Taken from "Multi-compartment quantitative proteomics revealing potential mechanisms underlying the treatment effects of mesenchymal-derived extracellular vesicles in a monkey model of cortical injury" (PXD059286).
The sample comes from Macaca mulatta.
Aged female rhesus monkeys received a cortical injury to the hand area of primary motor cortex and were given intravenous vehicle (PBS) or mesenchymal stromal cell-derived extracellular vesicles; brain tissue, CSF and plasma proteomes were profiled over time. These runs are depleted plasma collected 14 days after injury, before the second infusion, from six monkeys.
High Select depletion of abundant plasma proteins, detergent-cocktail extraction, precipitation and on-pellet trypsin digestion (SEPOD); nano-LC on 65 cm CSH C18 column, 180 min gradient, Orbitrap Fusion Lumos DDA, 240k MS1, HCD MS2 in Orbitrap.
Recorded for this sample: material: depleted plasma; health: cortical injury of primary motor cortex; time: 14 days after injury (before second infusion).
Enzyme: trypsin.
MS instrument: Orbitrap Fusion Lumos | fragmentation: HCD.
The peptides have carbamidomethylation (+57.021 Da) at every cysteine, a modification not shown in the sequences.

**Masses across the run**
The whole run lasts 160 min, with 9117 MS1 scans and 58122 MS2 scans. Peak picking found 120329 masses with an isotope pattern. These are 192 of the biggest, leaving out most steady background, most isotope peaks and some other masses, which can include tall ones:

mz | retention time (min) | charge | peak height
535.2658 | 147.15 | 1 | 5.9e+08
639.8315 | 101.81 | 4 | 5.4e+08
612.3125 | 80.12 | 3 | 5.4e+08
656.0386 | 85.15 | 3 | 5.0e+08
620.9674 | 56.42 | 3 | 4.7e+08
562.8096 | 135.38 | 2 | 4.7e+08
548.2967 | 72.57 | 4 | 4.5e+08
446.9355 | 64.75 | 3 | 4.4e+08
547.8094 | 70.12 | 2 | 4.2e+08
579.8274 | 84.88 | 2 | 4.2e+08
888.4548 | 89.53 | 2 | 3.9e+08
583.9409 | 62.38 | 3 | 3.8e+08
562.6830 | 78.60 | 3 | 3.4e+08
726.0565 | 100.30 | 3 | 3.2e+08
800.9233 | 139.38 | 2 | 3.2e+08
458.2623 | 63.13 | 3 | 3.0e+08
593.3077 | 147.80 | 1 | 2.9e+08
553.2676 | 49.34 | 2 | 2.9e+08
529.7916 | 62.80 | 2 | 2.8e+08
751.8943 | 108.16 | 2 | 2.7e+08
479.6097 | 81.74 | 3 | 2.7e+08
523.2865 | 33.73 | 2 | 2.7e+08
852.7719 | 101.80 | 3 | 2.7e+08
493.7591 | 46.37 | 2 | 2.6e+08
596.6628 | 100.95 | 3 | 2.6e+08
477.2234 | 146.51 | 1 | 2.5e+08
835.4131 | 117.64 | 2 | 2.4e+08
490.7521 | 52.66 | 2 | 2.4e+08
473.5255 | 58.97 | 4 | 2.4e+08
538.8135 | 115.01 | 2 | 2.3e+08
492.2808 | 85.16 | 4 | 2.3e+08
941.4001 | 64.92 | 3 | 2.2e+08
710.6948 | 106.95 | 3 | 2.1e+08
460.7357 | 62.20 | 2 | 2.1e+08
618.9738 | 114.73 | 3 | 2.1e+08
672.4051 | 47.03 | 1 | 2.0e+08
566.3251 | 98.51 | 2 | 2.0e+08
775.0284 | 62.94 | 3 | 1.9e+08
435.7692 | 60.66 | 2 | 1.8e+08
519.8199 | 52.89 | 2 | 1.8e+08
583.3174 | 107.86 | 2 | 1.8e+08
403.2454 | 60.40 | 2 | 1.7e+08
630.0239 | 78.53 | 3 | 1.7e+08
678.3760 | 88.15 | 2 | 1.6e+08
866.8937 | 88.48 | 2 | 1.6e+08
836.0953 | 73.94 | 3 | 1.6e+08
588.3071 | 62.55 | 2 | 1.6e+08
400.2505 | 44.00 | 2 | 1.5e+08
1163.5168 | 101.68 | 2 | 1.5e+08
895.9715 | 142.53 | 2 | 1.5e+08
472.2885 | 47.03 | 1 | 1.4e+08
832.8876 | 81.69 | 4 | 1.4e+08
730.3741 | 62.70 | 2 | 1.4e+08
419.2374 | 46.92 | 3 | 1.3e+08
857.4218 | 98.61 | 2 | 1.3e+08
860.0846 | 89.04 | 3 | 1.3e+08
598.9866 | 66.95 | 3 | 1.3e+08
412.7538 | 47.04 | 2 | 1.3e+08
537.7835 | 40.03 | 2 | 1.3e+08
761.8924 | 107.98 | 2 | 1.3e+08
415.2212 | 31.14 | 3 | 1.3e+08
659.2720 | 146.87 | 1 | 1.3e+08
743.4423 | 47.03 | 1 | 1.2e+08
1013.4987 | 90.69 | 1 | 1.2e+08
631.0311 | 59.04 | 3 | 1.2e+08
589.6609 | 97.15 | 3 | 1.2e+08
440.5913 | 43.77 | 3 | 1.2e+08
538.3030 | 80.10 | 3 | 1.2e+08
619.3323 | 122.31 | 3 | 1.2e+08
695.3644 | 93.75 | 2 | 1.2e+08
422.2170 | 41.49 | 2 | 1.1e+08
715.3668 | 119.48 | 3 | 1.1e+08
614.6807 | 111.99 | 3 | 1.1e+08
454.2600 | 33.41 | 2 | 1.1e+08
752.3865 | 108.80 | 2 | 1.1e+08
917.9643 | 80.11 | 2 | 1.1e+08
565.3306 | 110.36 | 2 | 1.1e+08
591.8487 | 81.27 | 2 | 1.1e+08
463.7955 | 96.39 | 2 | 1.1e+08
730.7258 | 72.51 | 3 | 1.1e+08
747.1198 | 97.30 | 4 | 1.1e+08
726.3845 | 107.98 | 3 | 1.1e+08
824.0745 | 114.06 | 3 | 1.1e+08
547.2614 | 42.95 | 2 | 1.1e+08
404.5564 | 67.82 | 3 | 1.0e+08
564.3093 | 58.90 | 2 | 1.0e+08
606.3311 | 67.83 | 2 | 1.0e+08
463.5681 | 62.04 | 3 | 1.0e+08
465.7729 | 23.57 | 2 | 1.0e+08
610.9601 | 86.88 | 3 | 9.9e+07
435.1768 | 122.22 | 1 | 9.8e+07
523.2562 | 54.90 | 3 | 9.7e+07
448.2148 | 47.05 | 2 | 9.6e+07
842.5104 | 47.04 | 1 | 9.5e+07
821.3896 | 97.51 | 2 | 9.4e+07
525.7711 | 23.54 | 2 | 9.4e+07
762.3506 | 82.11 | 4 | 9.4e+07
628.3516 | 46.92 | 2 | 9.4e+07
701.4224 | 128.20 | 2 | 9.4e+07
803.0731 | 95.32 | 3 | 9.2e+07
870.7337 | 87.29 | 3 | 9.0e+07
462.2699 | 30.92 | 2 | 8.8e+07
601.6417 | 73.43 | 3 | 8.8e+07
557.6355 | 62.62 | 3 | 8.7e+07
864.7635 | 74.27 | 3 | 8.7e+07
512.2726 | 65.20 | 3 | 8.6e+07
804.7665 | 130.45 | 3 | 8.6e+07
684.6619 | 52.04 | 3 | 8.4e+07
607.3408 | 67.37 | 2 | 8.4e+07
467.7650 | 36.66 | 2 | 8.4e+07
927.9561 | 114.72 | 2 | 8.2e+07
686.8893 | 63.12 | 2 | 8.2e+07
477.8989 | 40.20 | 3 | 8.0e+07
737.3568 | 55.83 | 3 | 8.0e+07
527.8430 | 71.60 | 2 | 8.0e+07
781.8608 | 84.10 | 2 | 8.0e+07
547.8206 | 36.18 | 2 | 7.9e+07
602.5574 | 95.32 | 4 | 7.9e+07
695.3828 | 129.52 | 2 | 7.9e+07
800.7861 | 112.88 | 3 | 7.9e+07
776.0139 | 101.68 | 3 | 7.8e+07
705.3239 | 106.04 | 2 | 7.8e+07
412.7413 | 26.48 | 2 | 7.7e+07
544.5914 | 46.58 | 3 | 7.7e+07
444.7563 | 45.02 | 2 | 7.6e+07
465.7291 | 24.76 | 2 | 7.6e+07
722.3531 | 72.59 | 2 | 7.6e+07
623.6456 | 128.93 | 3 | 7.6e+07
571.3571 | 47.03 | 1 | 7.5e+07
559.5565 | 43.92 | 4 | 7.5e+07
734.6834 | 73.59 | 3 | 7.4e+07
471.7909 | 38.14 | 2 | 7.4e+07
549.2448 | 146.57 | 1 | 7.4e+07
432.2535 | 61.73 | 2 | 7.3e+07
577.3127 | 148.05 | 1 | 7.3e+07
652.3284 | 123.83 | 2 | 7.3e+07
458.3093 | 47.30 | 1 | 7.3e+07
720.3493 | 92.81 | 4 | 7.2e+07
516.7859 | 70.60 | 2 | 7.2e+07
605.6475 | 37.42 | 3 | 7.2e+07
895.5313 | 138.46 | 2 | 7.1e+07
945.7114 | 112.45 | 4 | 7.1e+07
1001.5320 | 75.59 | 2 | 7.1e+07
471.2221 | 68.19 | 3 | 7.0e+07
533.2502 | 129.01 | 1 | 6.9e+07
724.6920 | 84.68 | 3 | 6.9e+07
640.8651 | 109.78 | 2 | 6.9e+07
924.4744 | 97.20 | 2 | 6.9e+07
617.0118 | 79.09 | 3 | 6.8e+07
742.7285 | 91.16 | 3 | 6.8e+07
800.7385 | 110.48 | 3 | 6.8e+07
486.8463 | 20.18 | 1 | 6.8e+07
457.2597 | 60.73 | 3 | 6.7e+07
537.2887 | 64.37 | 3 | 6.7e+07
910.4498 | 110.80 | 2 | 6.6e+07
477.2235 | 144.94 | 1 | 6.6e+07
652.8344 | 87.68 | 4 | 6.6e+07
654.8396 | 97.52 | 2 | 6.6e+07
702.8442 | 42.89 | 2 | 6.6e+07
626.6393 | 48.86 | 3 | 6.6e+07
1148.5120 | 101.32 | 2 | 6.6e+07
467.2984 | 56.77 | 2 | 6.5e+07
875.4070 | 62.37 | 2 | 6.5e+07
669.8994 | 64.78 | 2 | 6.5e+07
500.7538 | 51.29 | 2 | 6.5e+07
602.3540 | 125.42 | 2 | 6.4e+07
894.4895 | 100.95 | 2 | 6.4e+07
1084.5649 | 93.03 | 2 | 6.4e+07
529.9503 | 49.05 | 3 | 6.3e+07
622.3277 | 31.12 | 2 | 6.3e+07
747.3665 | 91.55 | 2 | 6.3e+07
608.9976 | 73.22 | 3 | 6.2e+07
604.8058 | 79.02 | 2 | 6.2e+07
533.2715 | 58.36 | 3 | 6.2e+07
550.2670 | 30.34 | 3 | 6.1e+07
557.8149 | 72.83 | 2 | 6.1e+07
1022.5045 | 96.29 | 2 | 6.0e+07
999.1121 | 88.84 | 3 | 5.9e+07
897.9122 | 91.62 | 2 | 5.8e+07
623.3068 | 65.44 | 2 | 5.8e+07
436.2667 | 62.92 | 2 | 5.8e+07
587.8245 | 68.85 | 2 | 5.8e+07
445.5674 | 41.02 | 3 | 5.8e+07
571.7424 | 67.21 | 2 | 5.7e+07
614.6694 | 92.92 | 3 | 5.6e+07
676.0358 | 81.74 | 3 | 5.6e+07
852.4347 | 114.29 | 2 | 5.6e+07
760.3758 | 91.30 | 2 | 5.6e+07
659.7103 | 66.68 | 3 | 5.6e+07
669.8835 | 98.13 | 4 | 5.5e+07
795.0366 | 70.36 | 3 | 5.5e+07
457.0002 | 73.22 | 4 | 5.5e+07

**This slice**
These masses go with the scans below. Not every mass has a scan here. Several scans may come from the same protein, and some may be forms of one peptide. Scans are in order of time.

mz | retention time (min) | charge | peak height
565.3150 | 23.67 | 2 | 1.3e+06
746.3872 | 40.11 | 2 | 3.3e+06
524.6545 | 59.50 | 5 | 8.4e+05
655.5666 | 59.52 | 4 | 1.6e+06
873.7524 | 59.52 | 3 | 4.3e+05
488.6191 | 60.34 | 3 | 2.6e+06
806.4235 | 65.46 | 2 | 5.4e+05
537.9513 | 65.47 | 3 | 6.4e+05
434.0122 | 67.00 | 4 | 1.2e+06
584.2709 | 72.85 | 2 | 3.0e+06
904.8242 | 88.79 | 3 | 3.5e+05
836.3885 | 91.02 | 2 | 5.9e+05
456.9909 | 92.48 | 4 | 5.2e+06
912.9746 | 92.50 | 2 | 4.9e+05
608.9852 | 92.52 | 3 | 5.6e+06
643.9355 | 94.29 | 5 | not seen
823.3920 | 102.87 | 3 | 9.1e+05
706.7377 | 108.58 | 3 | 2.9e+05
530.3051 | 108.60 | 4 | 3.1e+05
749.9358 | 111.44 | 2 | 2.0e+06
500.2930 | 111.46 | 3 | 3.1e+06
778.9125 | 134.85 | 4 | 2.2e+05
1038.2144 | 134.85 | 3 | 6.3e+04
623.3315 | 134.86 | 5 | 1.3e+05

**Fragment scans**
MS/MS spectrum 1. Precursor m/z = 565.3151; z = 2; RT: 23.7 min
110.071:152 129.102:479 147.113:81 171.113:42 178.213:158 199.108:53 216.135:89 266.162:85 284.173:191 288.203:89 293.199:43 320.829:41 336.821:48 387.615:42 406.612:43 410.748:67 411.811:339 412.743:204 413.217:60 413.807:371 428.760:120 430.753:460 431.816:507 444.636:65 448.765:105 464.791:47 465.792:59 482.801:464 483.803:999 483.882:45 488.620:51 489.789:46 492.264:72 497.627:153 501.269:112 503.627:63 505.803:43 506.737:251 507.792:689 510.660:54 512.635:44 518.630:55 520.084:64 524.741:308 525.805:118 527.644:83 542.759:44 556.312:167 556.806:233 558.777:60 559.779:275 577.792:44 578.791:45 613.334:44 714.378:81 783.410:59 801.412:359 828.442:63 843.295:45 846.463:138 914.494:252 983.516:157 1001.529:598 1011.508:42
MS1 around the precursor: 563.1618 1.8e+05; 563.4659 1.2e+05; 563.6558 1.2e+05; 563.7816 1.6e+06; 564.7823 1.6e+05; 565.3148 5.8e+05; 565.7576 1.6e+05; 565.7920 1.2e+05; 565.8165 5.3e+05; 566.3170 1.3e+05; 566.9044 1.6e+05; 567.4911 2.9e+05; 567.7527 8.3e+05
ID: KSISTSLEHK 0.99
From: Apolipoprotein B-100 (APOB, F7CEU1)
What each peak is: {"1001.529": "y9", "129.102": "y1-H2O", "801.412": "y7", "914.494": "y8", "556.806": "parent-NH3++", "284.173": "y2", "556.312": "parent-H2O++", "983.516": "b9", "110.071": "imm H", "846.463": "b8", "501.269": "y9++", "216.135": "b2", "266.162": "y2-H2O", "714.378": "y6", "147.113": "y1", "492.264": "b9++", "828.442": "b8-H2O", "413.217": "y3", "783.410": "y7-H2O", "199.108": "b2-NH3", "613.334": "y5"}

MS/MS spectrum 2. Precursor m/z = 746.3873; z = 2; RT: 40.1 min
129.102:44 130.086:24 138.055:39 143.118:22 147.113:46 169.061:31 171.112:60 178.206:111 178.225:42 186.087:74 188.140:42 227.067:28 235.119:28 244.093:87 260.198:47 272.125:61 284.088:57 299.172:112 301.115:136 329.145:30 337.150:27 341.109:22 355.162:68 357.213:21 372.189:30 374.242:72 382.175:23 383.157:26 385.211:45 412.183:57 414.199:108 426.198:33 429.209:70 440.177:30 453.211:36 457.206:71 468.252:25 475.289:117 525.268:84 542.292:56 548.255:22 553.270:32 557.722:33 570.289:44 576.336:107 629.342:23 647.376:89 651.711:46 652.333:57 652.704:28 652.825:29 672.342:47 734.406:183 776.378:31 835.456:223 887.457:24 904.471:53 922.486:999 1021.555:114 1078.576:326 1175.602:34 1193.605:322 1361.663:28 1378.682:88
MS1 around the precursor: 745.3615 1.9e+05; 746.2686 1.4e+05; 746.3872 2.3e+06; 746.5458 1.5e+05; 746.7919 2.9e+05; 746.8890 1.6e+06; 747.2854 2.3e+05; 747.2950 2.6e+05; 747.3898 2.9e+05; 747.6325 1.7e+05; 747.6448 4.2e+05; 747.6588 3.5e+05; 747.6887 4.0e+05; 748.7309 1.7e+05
ID: IGQDGVSTSATTNLK 0.99
From: Apolipoprotein B-100 (APOB, F7CEU1)
What each peak is: {"922.486": "y9", "1078.576": "y11", "1193.605": "y12", "835.456": "y8", "734.406": "y7", "301.115": "int. GQD", "475.289": "y4", "1021.555": "y10", "299.172": "b3", "414.199": "b4", "576.336": "y5", "647.376": "y6", "1378.682": "y14", "244.093": "int. QD", "186.087": "int. GQ", "374.242": "y3", "272.125": "int. DGV", "171.112": "b2", "652.333": "y13-H2O++", "542.292": "a6", "904.471": "y9-H2O", "260.198": "y2", "147.113": "y1", "129.102": "y1-H2O", "570.289": "b6", "453.211": "b5-H2O", "1175.602": "y12-H2O", "652.825": "y13-NH3++", "1361.663": "y14-NH3", "130.086": "y1-NH3", "143.118": "a2", "357.213": "y3-NH3"}

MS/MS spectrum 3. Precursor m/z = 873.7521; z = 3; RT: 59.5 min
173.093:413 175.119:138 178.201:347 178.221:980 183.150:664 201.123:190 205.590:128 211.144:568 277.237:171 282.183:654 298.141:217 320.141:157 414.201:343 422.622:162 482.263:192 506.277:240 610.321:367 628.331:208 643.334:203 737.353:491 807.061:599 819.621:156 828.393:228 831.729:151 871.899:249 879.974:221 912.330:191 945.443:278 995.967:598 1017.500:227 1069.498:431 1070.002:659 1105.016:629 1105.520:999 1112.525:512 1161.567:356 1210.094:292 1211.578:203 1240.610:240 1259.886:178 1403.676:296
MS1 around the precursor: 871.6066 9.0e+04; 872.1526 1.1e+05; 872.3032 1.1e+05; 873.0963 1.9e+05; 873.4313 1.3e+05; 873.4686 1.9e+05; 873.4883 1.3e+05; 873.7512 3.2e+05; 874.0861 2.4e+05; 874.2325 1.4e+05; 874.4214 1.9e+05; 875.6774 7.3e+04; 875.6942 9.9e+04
ID: AEPLAFTFSHDYKGSTSHHLMSR 0.99
From: Apolipoprotein B-100 (APOB, F7CEU1)
What each peak is: {"1105.520": "b20-NH3++", "183.150": "int. PL-CO", "1070.002": "y18++ iso1", "282.183": "int. PLA", "1105.016": "y19++", "807.061": "y21+++", "995.967": "y17++", "211.144": "int. PL", "1112.525": "y10", "1069.498": "y18++", "173.093": "a2", "1161.567": "y20++", "1403.676": "y12", "1210.094": "y21++", "945.443": "y16++", "871.899": "y15++", "506.277": "y4", "1240.610": "y11", "828.393": "y14++", "298.141": "b3", "643.334": "y5", "482.263": "b5", "175.119": "y1"}

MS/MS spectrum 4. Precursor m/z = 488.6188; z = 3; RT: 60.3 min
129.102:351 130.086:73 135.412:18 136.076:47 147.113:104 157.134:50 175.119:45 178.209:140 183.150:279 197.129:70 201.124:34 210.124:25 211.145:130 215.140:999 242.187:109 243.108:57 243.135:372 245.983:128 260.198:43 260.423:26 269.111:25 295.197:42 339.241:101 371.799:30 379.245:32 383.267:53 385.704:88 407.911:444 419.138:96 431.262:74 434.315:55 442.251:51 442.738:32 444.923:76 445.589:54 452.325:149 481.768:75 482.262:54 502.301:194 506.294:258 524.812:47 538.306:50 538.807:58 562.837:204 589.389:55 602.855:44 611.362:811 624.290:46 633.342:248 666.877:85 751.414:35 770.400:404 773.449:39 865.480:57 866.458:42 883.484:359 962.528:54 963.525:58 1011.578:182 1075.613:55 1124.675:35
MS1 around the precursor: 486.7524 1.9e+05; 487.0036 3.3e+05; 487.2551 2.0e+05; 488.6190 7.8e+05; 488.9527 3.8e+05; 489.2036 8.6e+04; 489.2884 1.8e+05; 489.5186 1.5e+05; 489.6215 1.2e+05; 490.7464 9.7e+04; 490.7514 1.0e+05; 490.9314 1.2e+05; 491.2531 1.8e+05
ID: LEPLKLHMAGNLK 0.99
From: Apolipoprotein B-100 (APOB, F7CEU1)
What each peak is: {"215.140": "a2", "611.362": "y11++", "407.911": "y11+++", "770.400": "y7", "243.135": "b2", "883.484": "y8", "129.102": "y1-H2O", "183.150": "int. PL-CO", "506.294": "y9++", "633.342": "y6", "562.837": "y10++", "502.301": "y5", "1011.578": "y9", "452.325": "int. PLKL", "211.145": "int. PL", "242.187": "y2-H2O", "147.113": "y1", "339.241": "int. PLK", "385.704": "y7++", "666.877": "y12-H2O++", "431.262": "y4", "130.086": "y1-NH3", "243.108": "int. AGN", "442.251": "y8++", "602.855": "y11-NH3++", "260.198": "y2", "866.458": "y8-NH3", "1124.675": "y10", "379.245": "int. KLH"}

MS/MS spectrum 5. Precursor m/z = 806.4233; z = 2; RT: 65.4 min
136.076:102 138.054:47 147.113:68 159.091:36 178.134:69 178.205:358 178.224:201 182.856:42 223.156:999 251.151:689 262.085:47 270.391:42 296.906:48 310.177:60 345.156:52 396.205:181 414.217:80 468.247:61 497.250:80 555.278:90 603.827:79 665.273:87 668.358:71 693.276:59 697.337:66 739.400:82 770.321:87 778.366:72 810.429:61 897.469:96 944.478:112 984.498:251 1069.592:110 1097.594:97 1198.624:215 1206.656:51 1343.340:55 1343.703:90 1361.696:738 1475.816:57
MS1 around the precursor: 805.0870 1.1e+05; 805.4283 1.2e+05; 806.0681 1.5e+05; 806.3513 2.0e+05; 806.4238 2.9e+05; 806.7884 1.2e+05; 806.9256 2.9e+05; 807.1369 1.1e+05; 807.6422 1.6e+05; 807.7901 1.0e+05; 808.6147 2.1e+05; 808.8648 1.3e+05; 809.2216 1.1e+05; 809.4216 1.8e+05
ID: HIYTISSAALSASYK 0.99
From: Apolipoprotein B-100 (APOB, F7CEU1)
What each peak is: {"223.156": "a2", "1361.696": "y13", "251.151": "b2", "984.498": "y10", "1198.624": "y12", "396.205": "b3-H2O", "944.478": "b9", "136.076": "imm Y", "1097.594": "y11", "897.469": "y9", "555.278": "y5", "1343.703": "y13-H2O", "739.400": "y7", "414.217": "b3", "497.250": "b4-H2O", "668.358": "y6", "147.113": "y1", "468.247": "y4", "810.429": "y8", "310.177": "y2"}

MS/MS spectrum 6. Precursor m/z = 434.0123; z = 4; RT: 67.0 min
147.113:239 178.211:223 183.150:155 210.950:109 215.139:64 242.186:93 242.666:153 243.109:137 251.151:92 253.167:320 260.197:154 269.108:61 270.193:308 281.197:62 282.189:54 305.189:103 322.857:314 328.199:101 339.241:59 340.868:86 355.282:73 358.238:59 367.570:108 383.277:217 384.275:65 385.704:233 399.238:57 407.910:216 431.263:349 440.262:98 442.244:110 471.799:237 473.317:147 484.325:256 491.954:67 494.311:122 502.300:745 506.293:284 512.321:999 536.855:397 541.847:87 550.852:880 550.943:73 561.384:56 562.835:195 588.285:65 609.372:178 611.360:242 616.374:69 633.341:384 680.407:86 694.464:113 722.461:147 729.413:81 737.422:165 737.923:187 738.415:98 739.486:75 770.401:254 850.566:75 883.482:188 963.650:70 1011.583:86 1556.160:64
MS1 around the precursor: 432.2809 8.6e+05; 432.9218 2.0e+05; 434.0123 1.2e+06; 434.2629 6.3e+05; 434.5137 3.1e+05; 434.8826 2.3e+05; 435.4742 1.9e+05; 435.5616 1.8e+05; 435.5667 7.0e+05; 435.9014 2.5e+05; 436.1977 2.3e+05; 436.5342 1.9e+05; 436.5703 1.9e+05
Against scan 4, this peptide measures about 269.19 Da heavier. Shared peaks include that scan's y7++, y8, y8++, y9, y9++, y10++, y11++ and y11+++. Moved by the same mass: scan 4's b2 to 512.321 (b4 here).
ID: LRLEPLKLHMAGNLK 0.99
From: Apolipoprotein B-100 (APOB, F7CEU1)
What each peak is: {"512.321": "b4", "550.852": "b9++", "502.300": "y5", "633.341": "y6", "431.263": "y4", "253.167": "b2-NH3", "270.193": "b2", "506.293": "y9++", "484.325": "a4", "770.401": "y7", "611.360": "y11++", "147.113": "y1", "385.704": "y7++", "383.277": "b3", "407.910": "y11+++", "562.835": "y10++", "883.482": "y8", "737.923": "b13++ iso1", "609.372": "b5", "737.422": "b13++", "260.197": "y2", "473.317": "b8-H2O++", "722.461": "b6", "243.109": "int. AGN", "494.311": "b4-H2O", "694.464": "a6", "442.244": "y8++", "367.570": "b9+++", "305.189": "b5++", "242.186": "y2-H2O", "251.151": "int. LH", "541.847": "b9-H2O++", "1011.583": "y9", "680.407": "b12++", "355.282": "a3", "616.374": "b10++", "491.954": "b13+++", "269.108": "int. HM", "339.241": "int. PLK", "399.238": "int. RLE"}

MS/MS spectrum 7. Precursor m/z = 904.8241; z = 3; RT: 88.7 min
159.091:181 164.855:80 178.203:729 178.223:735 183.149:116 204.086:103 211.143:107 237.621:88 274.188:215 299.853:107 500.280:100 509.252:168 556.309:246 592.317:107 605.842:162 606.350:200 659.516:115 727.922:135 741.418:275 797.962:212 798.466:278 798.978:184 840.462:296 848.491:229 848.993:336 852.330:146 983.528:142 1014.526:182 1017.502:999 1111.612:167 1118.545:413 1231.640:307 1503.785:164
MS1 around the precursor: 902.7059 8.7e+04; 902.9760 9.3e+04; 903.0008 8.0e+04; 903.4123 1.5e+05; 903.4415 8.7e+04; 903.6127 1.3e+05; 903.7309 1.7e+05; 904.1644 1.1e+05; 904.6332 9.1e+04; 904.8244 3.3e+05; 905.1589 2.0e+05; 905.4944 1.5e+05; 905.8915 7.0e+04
ID: KSISTSLEHKVSALLTPAEQTGTWK 0.90
From: Apolipoprotein B-100 (APOB, F7CEU1)
What each peak is: {"1017.502": "y9", "1118.545": "y10", "848.993": "b16++ iso1", "1231.640": "y11", "798.466": "b15++ iso1", "741.418": "b14++", "556.309": "b10++", "848.491": "b16++", "797.962": "b15++", "159.091": "imm W", "509.252": "y9++", "1111.612": "b10", "605.842": "b11++", "983.528": "b9", "592.317": "y5", "500.280": "b5-NH3", "237.621": "y4-NH3++"}

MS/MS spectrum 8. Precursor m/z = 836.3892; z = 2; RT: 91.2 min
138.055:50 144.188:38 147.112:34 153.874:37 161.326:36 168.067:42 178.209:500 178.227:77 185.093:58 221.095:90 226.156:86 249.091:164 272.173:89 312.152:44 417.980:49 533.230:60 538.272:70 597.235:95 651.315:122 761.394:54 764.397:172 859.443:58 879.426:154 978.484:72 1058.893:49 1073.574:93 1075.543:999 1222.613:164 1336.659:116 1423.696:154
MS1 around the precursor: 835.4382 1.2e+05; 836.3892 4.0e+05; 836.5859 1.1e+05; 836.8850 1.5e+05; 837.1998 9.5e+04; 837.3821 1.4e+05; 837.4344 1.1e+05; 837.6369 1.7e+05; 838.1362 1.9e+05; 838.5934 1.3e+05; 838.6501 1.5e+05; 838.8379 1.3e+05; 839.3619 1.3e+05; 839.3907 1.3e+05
ID: M[Oxidation]TSNFPVDLSEYPR 0.99
From: Apolipoprotein B-100 (APOB, F7CEU1)
What each peak is: {"1075.543": "y9", "764.397": "y6", "249.091": "b2", "1222.613": "y10", "1423.696": "y12", "879.426": "y7", "651.315": "y5", "1336.659": "y11", "597.235": "b5", "221.095": "a2", "272.173": "y2", "978.484": "y8", "538.272": "y9++", "185.093": "b2-CH4SO"}

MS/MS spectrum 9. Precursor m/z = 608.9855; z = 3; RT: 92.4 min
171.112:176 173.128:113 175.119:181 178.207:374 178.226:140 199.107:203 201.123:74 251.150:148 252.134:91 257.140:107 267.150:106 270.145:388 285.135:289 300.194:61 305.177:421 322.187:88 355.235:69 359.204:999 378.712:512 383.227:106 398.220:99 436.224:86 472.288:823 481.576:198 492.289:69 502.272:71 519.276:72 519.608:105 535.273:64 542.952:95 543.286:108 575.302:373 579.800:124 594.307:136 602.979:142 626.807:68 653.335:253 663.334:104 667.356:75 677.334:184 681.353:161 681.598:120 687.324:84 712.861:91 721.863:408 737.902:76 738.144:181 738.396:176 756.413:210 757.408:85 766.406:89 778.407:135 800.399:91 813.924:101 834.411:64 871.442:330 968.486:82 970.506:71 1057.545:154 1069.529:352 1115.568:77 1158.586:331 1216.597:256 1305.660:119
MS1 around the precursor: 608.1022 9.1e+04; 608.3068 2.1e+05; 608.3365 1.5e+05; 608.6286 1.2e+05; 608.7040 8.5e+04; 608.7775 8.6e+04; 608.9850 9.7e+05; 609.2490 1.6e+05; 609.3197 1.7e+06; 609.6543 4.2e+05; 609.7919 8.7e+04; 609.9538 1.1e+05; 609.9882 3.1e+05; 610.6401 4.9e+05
ID: TPALHFTSVDFHLPSR 0.99
From: Apolipoprotein B-100 (APOB, F7CEU1)
What each peak is: {"359.204": "y3", "472.288": "y4", "378.712": "y6++", "305.177": "y5++", "721.863": "y12++", "270.145": "b3", "575.302": "y15+++", "1069.529": "b10", "1158.586": "y10", "871.442": "y7", "285.135": "int. HF", "1216.597": "b11", "653.335": "y11++", "756.413": "y6", "199.107": "b2", "677.334": "b12++", "175.119": "y1", "171.112": "a2", "1057.545": "y9", "251.150": "int. LH", "602.979": "parent-H2O+++", "778.407": "y13++", "579.800": "y10++", "1305.660": "y11", "543.286": "y14+++ iso1", "257.140": "int. HF-CO", "383.227": "b4", "813.924": "y14++", "398.220": "int. LHF", "542.952": "y14+++", "252.134": "b3-H2O", "712.861": "y12-H2O++", "322.187": "int. ALH", "436.224": "y7++", "667.356": "b6", "502.272": "b5-H2O", "970.506": "y8", "355.235": "a4", "535.273": "b10++"}

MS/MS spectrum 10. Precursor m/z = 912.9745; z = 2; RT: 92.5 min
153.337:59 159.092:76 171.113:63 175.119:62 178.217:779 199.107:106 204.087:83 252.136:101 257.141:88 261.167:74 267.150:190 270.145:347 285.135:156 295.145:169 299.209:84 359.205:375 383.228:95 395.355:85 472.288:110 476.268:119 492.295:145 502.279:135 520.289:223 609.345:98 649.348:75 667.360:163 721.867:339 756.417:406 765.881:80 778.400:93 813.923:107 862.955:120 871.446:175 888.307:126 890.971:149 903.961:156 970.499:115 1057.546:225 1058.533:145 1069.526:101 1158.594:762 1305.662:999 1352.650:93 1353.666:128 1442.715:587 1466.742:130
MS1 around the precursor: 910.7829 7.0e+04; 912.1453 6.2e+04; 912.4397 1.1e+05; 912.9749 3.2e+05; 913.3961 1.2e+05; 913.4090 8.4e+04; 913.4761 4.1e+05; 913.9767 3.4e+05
The same neutral mass as scan 9, at another charge and at about the same time. Shared peaks include that scan's y7, y8, y9, y10, y11, y12++, y13++ and y14++.
ID: TPALHFTSVDFHLPSR 0.99
From: Apolipoprotein B-100 (APOB, F7CEU1)
What each peak is: {"1305.662": "y11", "1158.594": "y10", "1442.715": "y12", "756.417": "y6", "359.205": "y3", "270.145": "b3", "721.867": "y12++", "1057.546": "y9", "520.289": "b5", "871.446": "y7", "667.360": "b6", "285.135": "int. HF", "903.961": "parent-H2O++", "492.295": "a5", "502.279": "b5-H2O", "1466.742": "b13", "1353.666": "b12", "970.499": "y8", "472.288": "y4", "813.923": "y14++", "199.107": "b2", "1069.526": "b10", "252.136": "b3-H2O", "609.345": "y5", "383.228": "b4", "778.400": "y13++", "257.141": "int. HF-CO", "649.348": "b6-H2O", "171.113": "a2", "175.119": "y1"}

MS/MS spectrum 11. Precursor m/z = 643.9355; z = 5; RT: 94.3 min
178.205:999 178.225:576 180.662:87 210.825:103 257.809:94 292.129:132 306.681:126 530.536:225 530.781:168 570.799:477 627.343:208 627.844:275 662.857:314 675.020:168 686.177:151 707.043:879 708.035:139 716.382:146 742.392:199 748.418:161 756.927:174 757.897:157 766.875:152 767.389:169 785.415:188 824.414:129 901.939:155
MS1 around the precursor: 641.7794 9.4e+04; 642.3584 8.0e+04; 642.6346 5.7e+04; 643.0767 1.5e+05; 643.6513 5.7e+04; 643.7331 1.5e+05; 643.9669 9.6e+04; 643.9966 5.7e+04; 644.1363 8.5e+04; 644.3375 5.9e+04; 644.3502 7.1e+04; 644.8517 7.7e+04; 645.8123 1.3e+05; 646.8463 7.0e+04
ID: GAYQNNEIKHIYTISSAALSASYKADTVAK picked at isotope +1 0.60
From: Apolipoprotein B-100 (APOB, F7CEU1), if the peptide is right
What each peak is: {"570.799": "y11++", "662.857": "y13++", "627.844": "y12++ iso1", "627.343": "y12++", "785.415": "y16++", "901.939": "b16-NH3++", "766.875": "b13++", "292.129": "b3"}

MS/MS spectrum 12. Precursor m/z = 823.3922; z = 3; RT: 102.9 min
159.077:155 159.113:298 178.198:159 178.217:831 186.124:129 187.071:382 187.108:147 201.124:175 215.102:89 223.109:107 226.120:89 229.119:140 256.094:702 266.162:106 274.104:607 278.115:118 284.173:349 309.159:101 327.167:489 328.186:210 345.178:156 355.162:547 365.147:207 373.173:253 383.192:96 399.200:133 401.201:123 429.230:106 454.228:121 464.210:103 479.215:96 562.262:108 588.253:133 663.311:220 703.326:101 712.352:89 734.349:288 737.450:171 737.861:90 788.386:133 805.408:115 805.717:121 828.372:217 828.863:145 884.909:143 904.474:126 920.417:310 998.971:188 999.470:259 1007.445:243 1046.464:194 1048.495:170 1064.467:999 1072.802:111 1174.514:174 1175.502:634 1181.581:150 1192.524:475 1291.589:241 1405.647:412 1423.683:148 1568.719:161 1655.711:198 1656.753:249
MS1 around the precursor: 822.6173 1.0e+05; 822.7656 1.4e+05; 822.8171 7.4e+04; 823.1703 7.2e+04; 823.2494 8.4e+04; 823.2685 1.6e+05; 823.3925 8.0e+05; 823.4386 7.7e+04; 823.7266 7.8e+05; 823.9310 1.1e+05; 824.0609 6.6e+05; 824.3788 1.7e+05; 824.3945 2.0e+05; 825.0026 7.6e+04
ID: ADSVVDLLSYNVQGSGEATYDHK 0.99
From: Apolipoprotein B-100 (APOB, F7CEU1)
What each peak is: {"1064.467": "y10", "256.094": "b3-H2O", "1175.502": "y11-NH3", "274.104": "b3", "355.162": "b4-H2O", "1192.524": "y11", "1405.647": "y13", "187.071": "b2", "284.173": "y2", "920.417": "y8", "159.113": "int. SV-CO", "734.349": "y6", "999.470": "y18++ iso1", "373.173": "b4", "1007.445": "y9", "1291.589": "y12", "663.311": "y5", "828.372": "y15++", "328.186": "int. VDL", "365.147": "int. SYN", "1655.711": "y15", "1046.464": "y10-H2O", "998.971": "y18++", "201.124": "int. LS", "1174.514": "y11-H2O", "1048.495": "y19++", "1568.719": "y14", "345.178": "a4", "159.077": "a2", "187.108": "int. SV", "884.909": "y16++", "229.119": "int. DL", "588.253": "y11-NH3++", "399.200": "y3", "454.228": "b5-H2O", "278.115": "int. YN", "562.262": "y4", "266.162": "y2-H2O", "703.326": "y13++", "215.102": "int. VD"}

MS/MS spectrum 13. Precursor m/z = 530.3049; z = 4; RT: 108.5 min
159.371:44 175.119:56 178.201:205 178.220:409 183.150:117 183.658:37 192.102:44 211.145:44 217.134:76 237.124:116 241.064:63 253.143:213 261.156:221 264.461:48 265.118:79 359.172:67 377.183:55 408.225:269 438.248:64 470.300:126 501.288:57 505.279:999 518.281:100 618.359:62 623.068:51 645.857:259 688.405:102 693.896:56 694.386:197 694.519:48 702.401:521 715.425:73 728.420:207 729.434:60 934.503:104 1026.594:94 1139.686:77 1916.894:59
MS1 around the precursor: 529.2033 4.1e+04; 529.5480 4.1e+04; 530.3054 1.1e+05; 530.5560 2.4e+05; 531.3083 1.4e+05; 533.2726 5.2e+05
ID: YTLNKNSLKVEIPLPFGGK 0.90
From: Apolipoprotein B-100 (APOB, F7CEU1)
What each peak is: {"505.279": "y5", "702.401": "b12++", "408.225": "y4", "645.857": "b11++", "261.156": "y3", "253.143": "y5++", "470.300": "int. LKVE", "183.150": "int. IP-CO", "237.124": "a2", "934.503": "b8", "265.118": "b2", "359.172": "int. PFGG", "618.359": "y6", "211.145": "int. IP"}

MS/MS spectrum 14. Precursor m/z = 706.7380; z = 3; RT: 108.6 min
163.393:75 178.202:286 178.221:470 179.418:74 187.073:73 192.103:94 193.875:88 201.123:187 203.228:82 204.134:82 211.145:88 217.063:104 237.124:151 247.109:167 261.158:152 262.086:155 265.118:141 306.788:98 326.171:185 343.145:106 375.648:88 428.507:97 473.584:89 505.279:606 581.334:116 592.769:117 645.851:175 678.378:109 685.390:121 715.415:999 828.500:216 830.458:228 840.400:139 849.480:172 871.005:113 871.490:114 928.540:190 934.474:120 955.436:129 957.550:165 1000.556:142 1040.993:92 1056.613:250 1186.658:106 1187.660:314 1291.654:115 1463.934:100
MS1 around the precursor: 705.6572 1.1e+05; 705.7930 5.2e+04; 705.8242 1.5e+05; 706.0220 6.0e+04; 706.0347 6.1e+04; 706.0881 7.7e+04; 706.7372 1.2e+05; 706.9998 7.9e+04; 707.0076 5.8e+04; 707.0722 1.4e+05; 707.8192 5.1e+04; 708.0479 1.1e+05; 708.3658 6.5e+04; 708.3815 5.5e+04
Same neutral mass as scan 13, in a different charge state and at about the same time. Recurring here: scan 13's b2, b11++, y3 and y5.
ID: YTLNKNSLKVEIPLPFGGK 0.99
From: Apolipoprotein B-100 (APOB, F7CEU1)
What each peak is: {"715.415": "y7", "505.279": "y5", "1056.613": "y10", "828.500": "y8", "201.123": "int. SL", "645.851": "b11++", "247.109": "b2-H2O", "957.550": "y9", "261.158": "y3", "237.124": "a2", "265.118": "b2", "581.334": "b10++", "871.005": "y16++", "211.145": "int. IP", "204.134": "y2"}

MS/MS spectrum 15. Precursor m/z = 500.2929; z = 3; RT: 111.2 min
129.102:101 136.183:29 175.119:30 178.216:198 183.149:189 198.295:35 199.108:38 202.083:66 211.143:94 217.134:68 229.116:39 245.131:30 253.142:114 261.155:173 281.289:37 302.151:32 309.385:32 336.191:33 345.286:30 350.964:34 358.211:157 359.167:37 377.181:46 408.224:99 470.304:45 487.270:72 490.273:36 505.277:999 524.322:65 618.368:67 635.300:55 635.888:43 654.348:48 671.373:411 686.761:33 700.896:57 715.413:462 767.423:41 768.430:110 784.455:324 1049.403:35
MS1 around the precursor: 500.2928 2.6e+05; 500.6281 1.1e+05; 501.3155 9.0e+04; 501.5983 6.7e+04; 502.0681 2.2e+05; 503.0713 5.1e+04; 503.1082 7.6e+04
Compared with scan 13, the neutral mass is about 619.33 Da lighter. Shared peaks include scan 13's y3, y4, y5, y5++ and y6. Moved by the same mass, divided by the ion's charge: scan 13's b11++ to 336.191 (b6++ here).
ID: NSLKVEIPLPFGGK 0.99
From: Apolipoprotein B-100 (APOB, F7CEU1)
What each peak is: {"505.277": "y5", "715.413": "y7", "671.373": "b6", "784.455": "b7", "183.149": "int. IP-CO", "261.155": "y3", "358.211": "y7++", "253.142": "y5++", "129.102": "y1-H2O", "408.224": "y4", "211.143": "int. IP", "217.134": "int. PF-CO", "618.368": "y6", "202.083": "b2", "524.322": "b5-H2O", "654.348": "b6-NH3", "767.423": "b7-NH3", "336.191": "b6++", "302.151": "int. PFG", "245.131": "int. PF"}

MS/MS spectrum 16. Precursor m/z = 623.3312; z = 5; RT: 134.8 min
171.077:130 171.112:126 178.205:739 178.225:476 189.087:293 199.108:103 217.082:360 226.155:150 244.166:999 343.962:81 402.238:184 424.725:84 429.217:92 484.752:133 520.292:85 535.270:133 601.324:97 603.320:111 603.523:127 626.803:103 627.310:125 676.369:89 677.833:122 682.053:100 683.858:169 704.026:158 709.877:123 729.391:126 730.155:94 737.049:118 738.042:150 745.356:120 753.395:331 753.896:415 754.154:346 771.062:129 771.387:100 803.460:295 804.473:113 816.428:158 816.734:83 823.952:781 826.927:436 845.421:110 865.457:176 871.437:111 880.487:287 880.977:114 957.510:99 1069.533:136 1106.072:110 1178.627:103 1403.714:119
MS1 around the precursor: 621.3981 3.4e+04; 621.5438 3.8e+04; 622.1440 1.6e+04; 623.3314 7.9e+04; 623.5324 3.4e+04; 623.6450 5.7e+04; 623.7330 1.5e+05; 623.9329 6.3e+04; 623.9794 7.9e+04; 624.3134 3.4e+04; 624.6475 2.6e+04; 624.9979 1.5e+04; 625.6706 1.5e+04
Against scan 9, this peptide measures about 1287.68 Da heavier. Recurring here: that scan's b2, b10 and b10++.
ID: TPALHFTSVDFHLPSREFQVPTFTIPK 0.90
From: Apolipoprotein B-100 (APOB, F7CEU1)
What each peak is: {"244.166": "y2", "823.952": "y14++", "803.460": "y7", "880.487": "y15++", "402.238": "y7++", "226.155": "y2-H2O", "1069.533": "b10", "535.270": "b10++", "171.112": "a2", "199.108": "b2", "520.292": "b5"}

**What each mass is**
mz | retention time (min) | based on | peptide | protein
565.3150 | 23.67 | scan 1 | KSISTSLEHK | APOB
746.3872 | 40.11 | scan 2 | IGQDGVSTSATTNLK | APOB
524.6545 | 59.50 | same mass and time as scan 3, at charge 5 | AEPLAFTFSHDYKGSTSHHLMSR | APOB
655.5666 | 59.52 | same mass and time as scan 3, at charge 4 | AEPLAFTFSHDYKGSTSHHLMSR | APOB
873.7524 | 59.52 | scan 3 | AEPLAFTFSHDYKGSTSHHLMSR | APOB
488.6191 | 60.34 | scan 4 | LEPLKLHMAGNLK | APOB
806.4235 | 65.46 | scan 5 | HIYTISSAALSASYK | APOB
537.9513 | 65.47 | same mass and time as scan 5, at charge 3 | HIYTISSAALSASYK | APOB
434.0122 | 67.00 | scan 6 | LRLEPLKLHMAGNLK | APOB
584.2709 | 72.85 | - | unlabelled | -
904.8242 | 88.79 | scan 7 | KSISTSLEHKVSALLTPAEQTGTWK | APOB
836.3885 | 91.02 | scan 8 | M[Oxidation]TSNFPVDLSEYPR | APOB
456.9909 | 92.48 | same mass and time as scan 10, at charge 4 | TPALHFTSVDFHLPSR | APOB
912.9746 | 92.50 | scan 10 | TPALHFTSVDFHLPSR | APOB
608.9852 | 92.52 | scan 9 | TPALHFTSVDFHLPSR | APOB
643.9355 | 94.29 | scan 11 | GAYQNNEIKHIYTISSAALSASYKADTVAK picked at isotope +1 (uncertain) | APOB, if the peptide is right
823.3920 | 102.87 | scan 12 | ADSVVDLLSYNVQGSGEATYDHK | APOB
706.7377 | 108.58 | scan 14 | YTLNKNSLKVEIPLPFGGK | APOB
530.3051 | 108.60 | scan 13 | YTLNKNSLKVEIPLPFGGK | APOB
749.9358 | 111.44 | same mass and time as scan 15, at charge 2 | NSLKVEIPLPFGGK | APOB
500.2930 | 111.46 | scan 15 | NSLKVEIPLPFGGK | APOB
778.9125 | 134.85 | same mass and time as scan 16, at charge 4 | TPALHFTSVDFHLPSREFQVPTFTIPK | APOB
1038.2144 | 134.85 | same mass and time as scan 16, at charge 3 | TPALHFTSVDFHLPSREFQVPTFTIPK | APOB
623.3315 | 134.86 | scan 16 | TPALHFTSVDFHLPSREFQVPTFTIPK | APOB

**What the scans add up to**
- Scans 1, 2, 3, 4, 5, 6, 7, 8, 9, 10, 12, 13, 14, 15 and 16: 13 peptides of Apolipoprotein B-100 (APOB, F7CEU1). These scans cover residues 1185-1198, 1283-1301, 1314-1340, 1389-1411, 1643-1657, 1810-1824, 1834-1848 and 1931-1978 of its 4555 residues. Scan 11 may belong here too.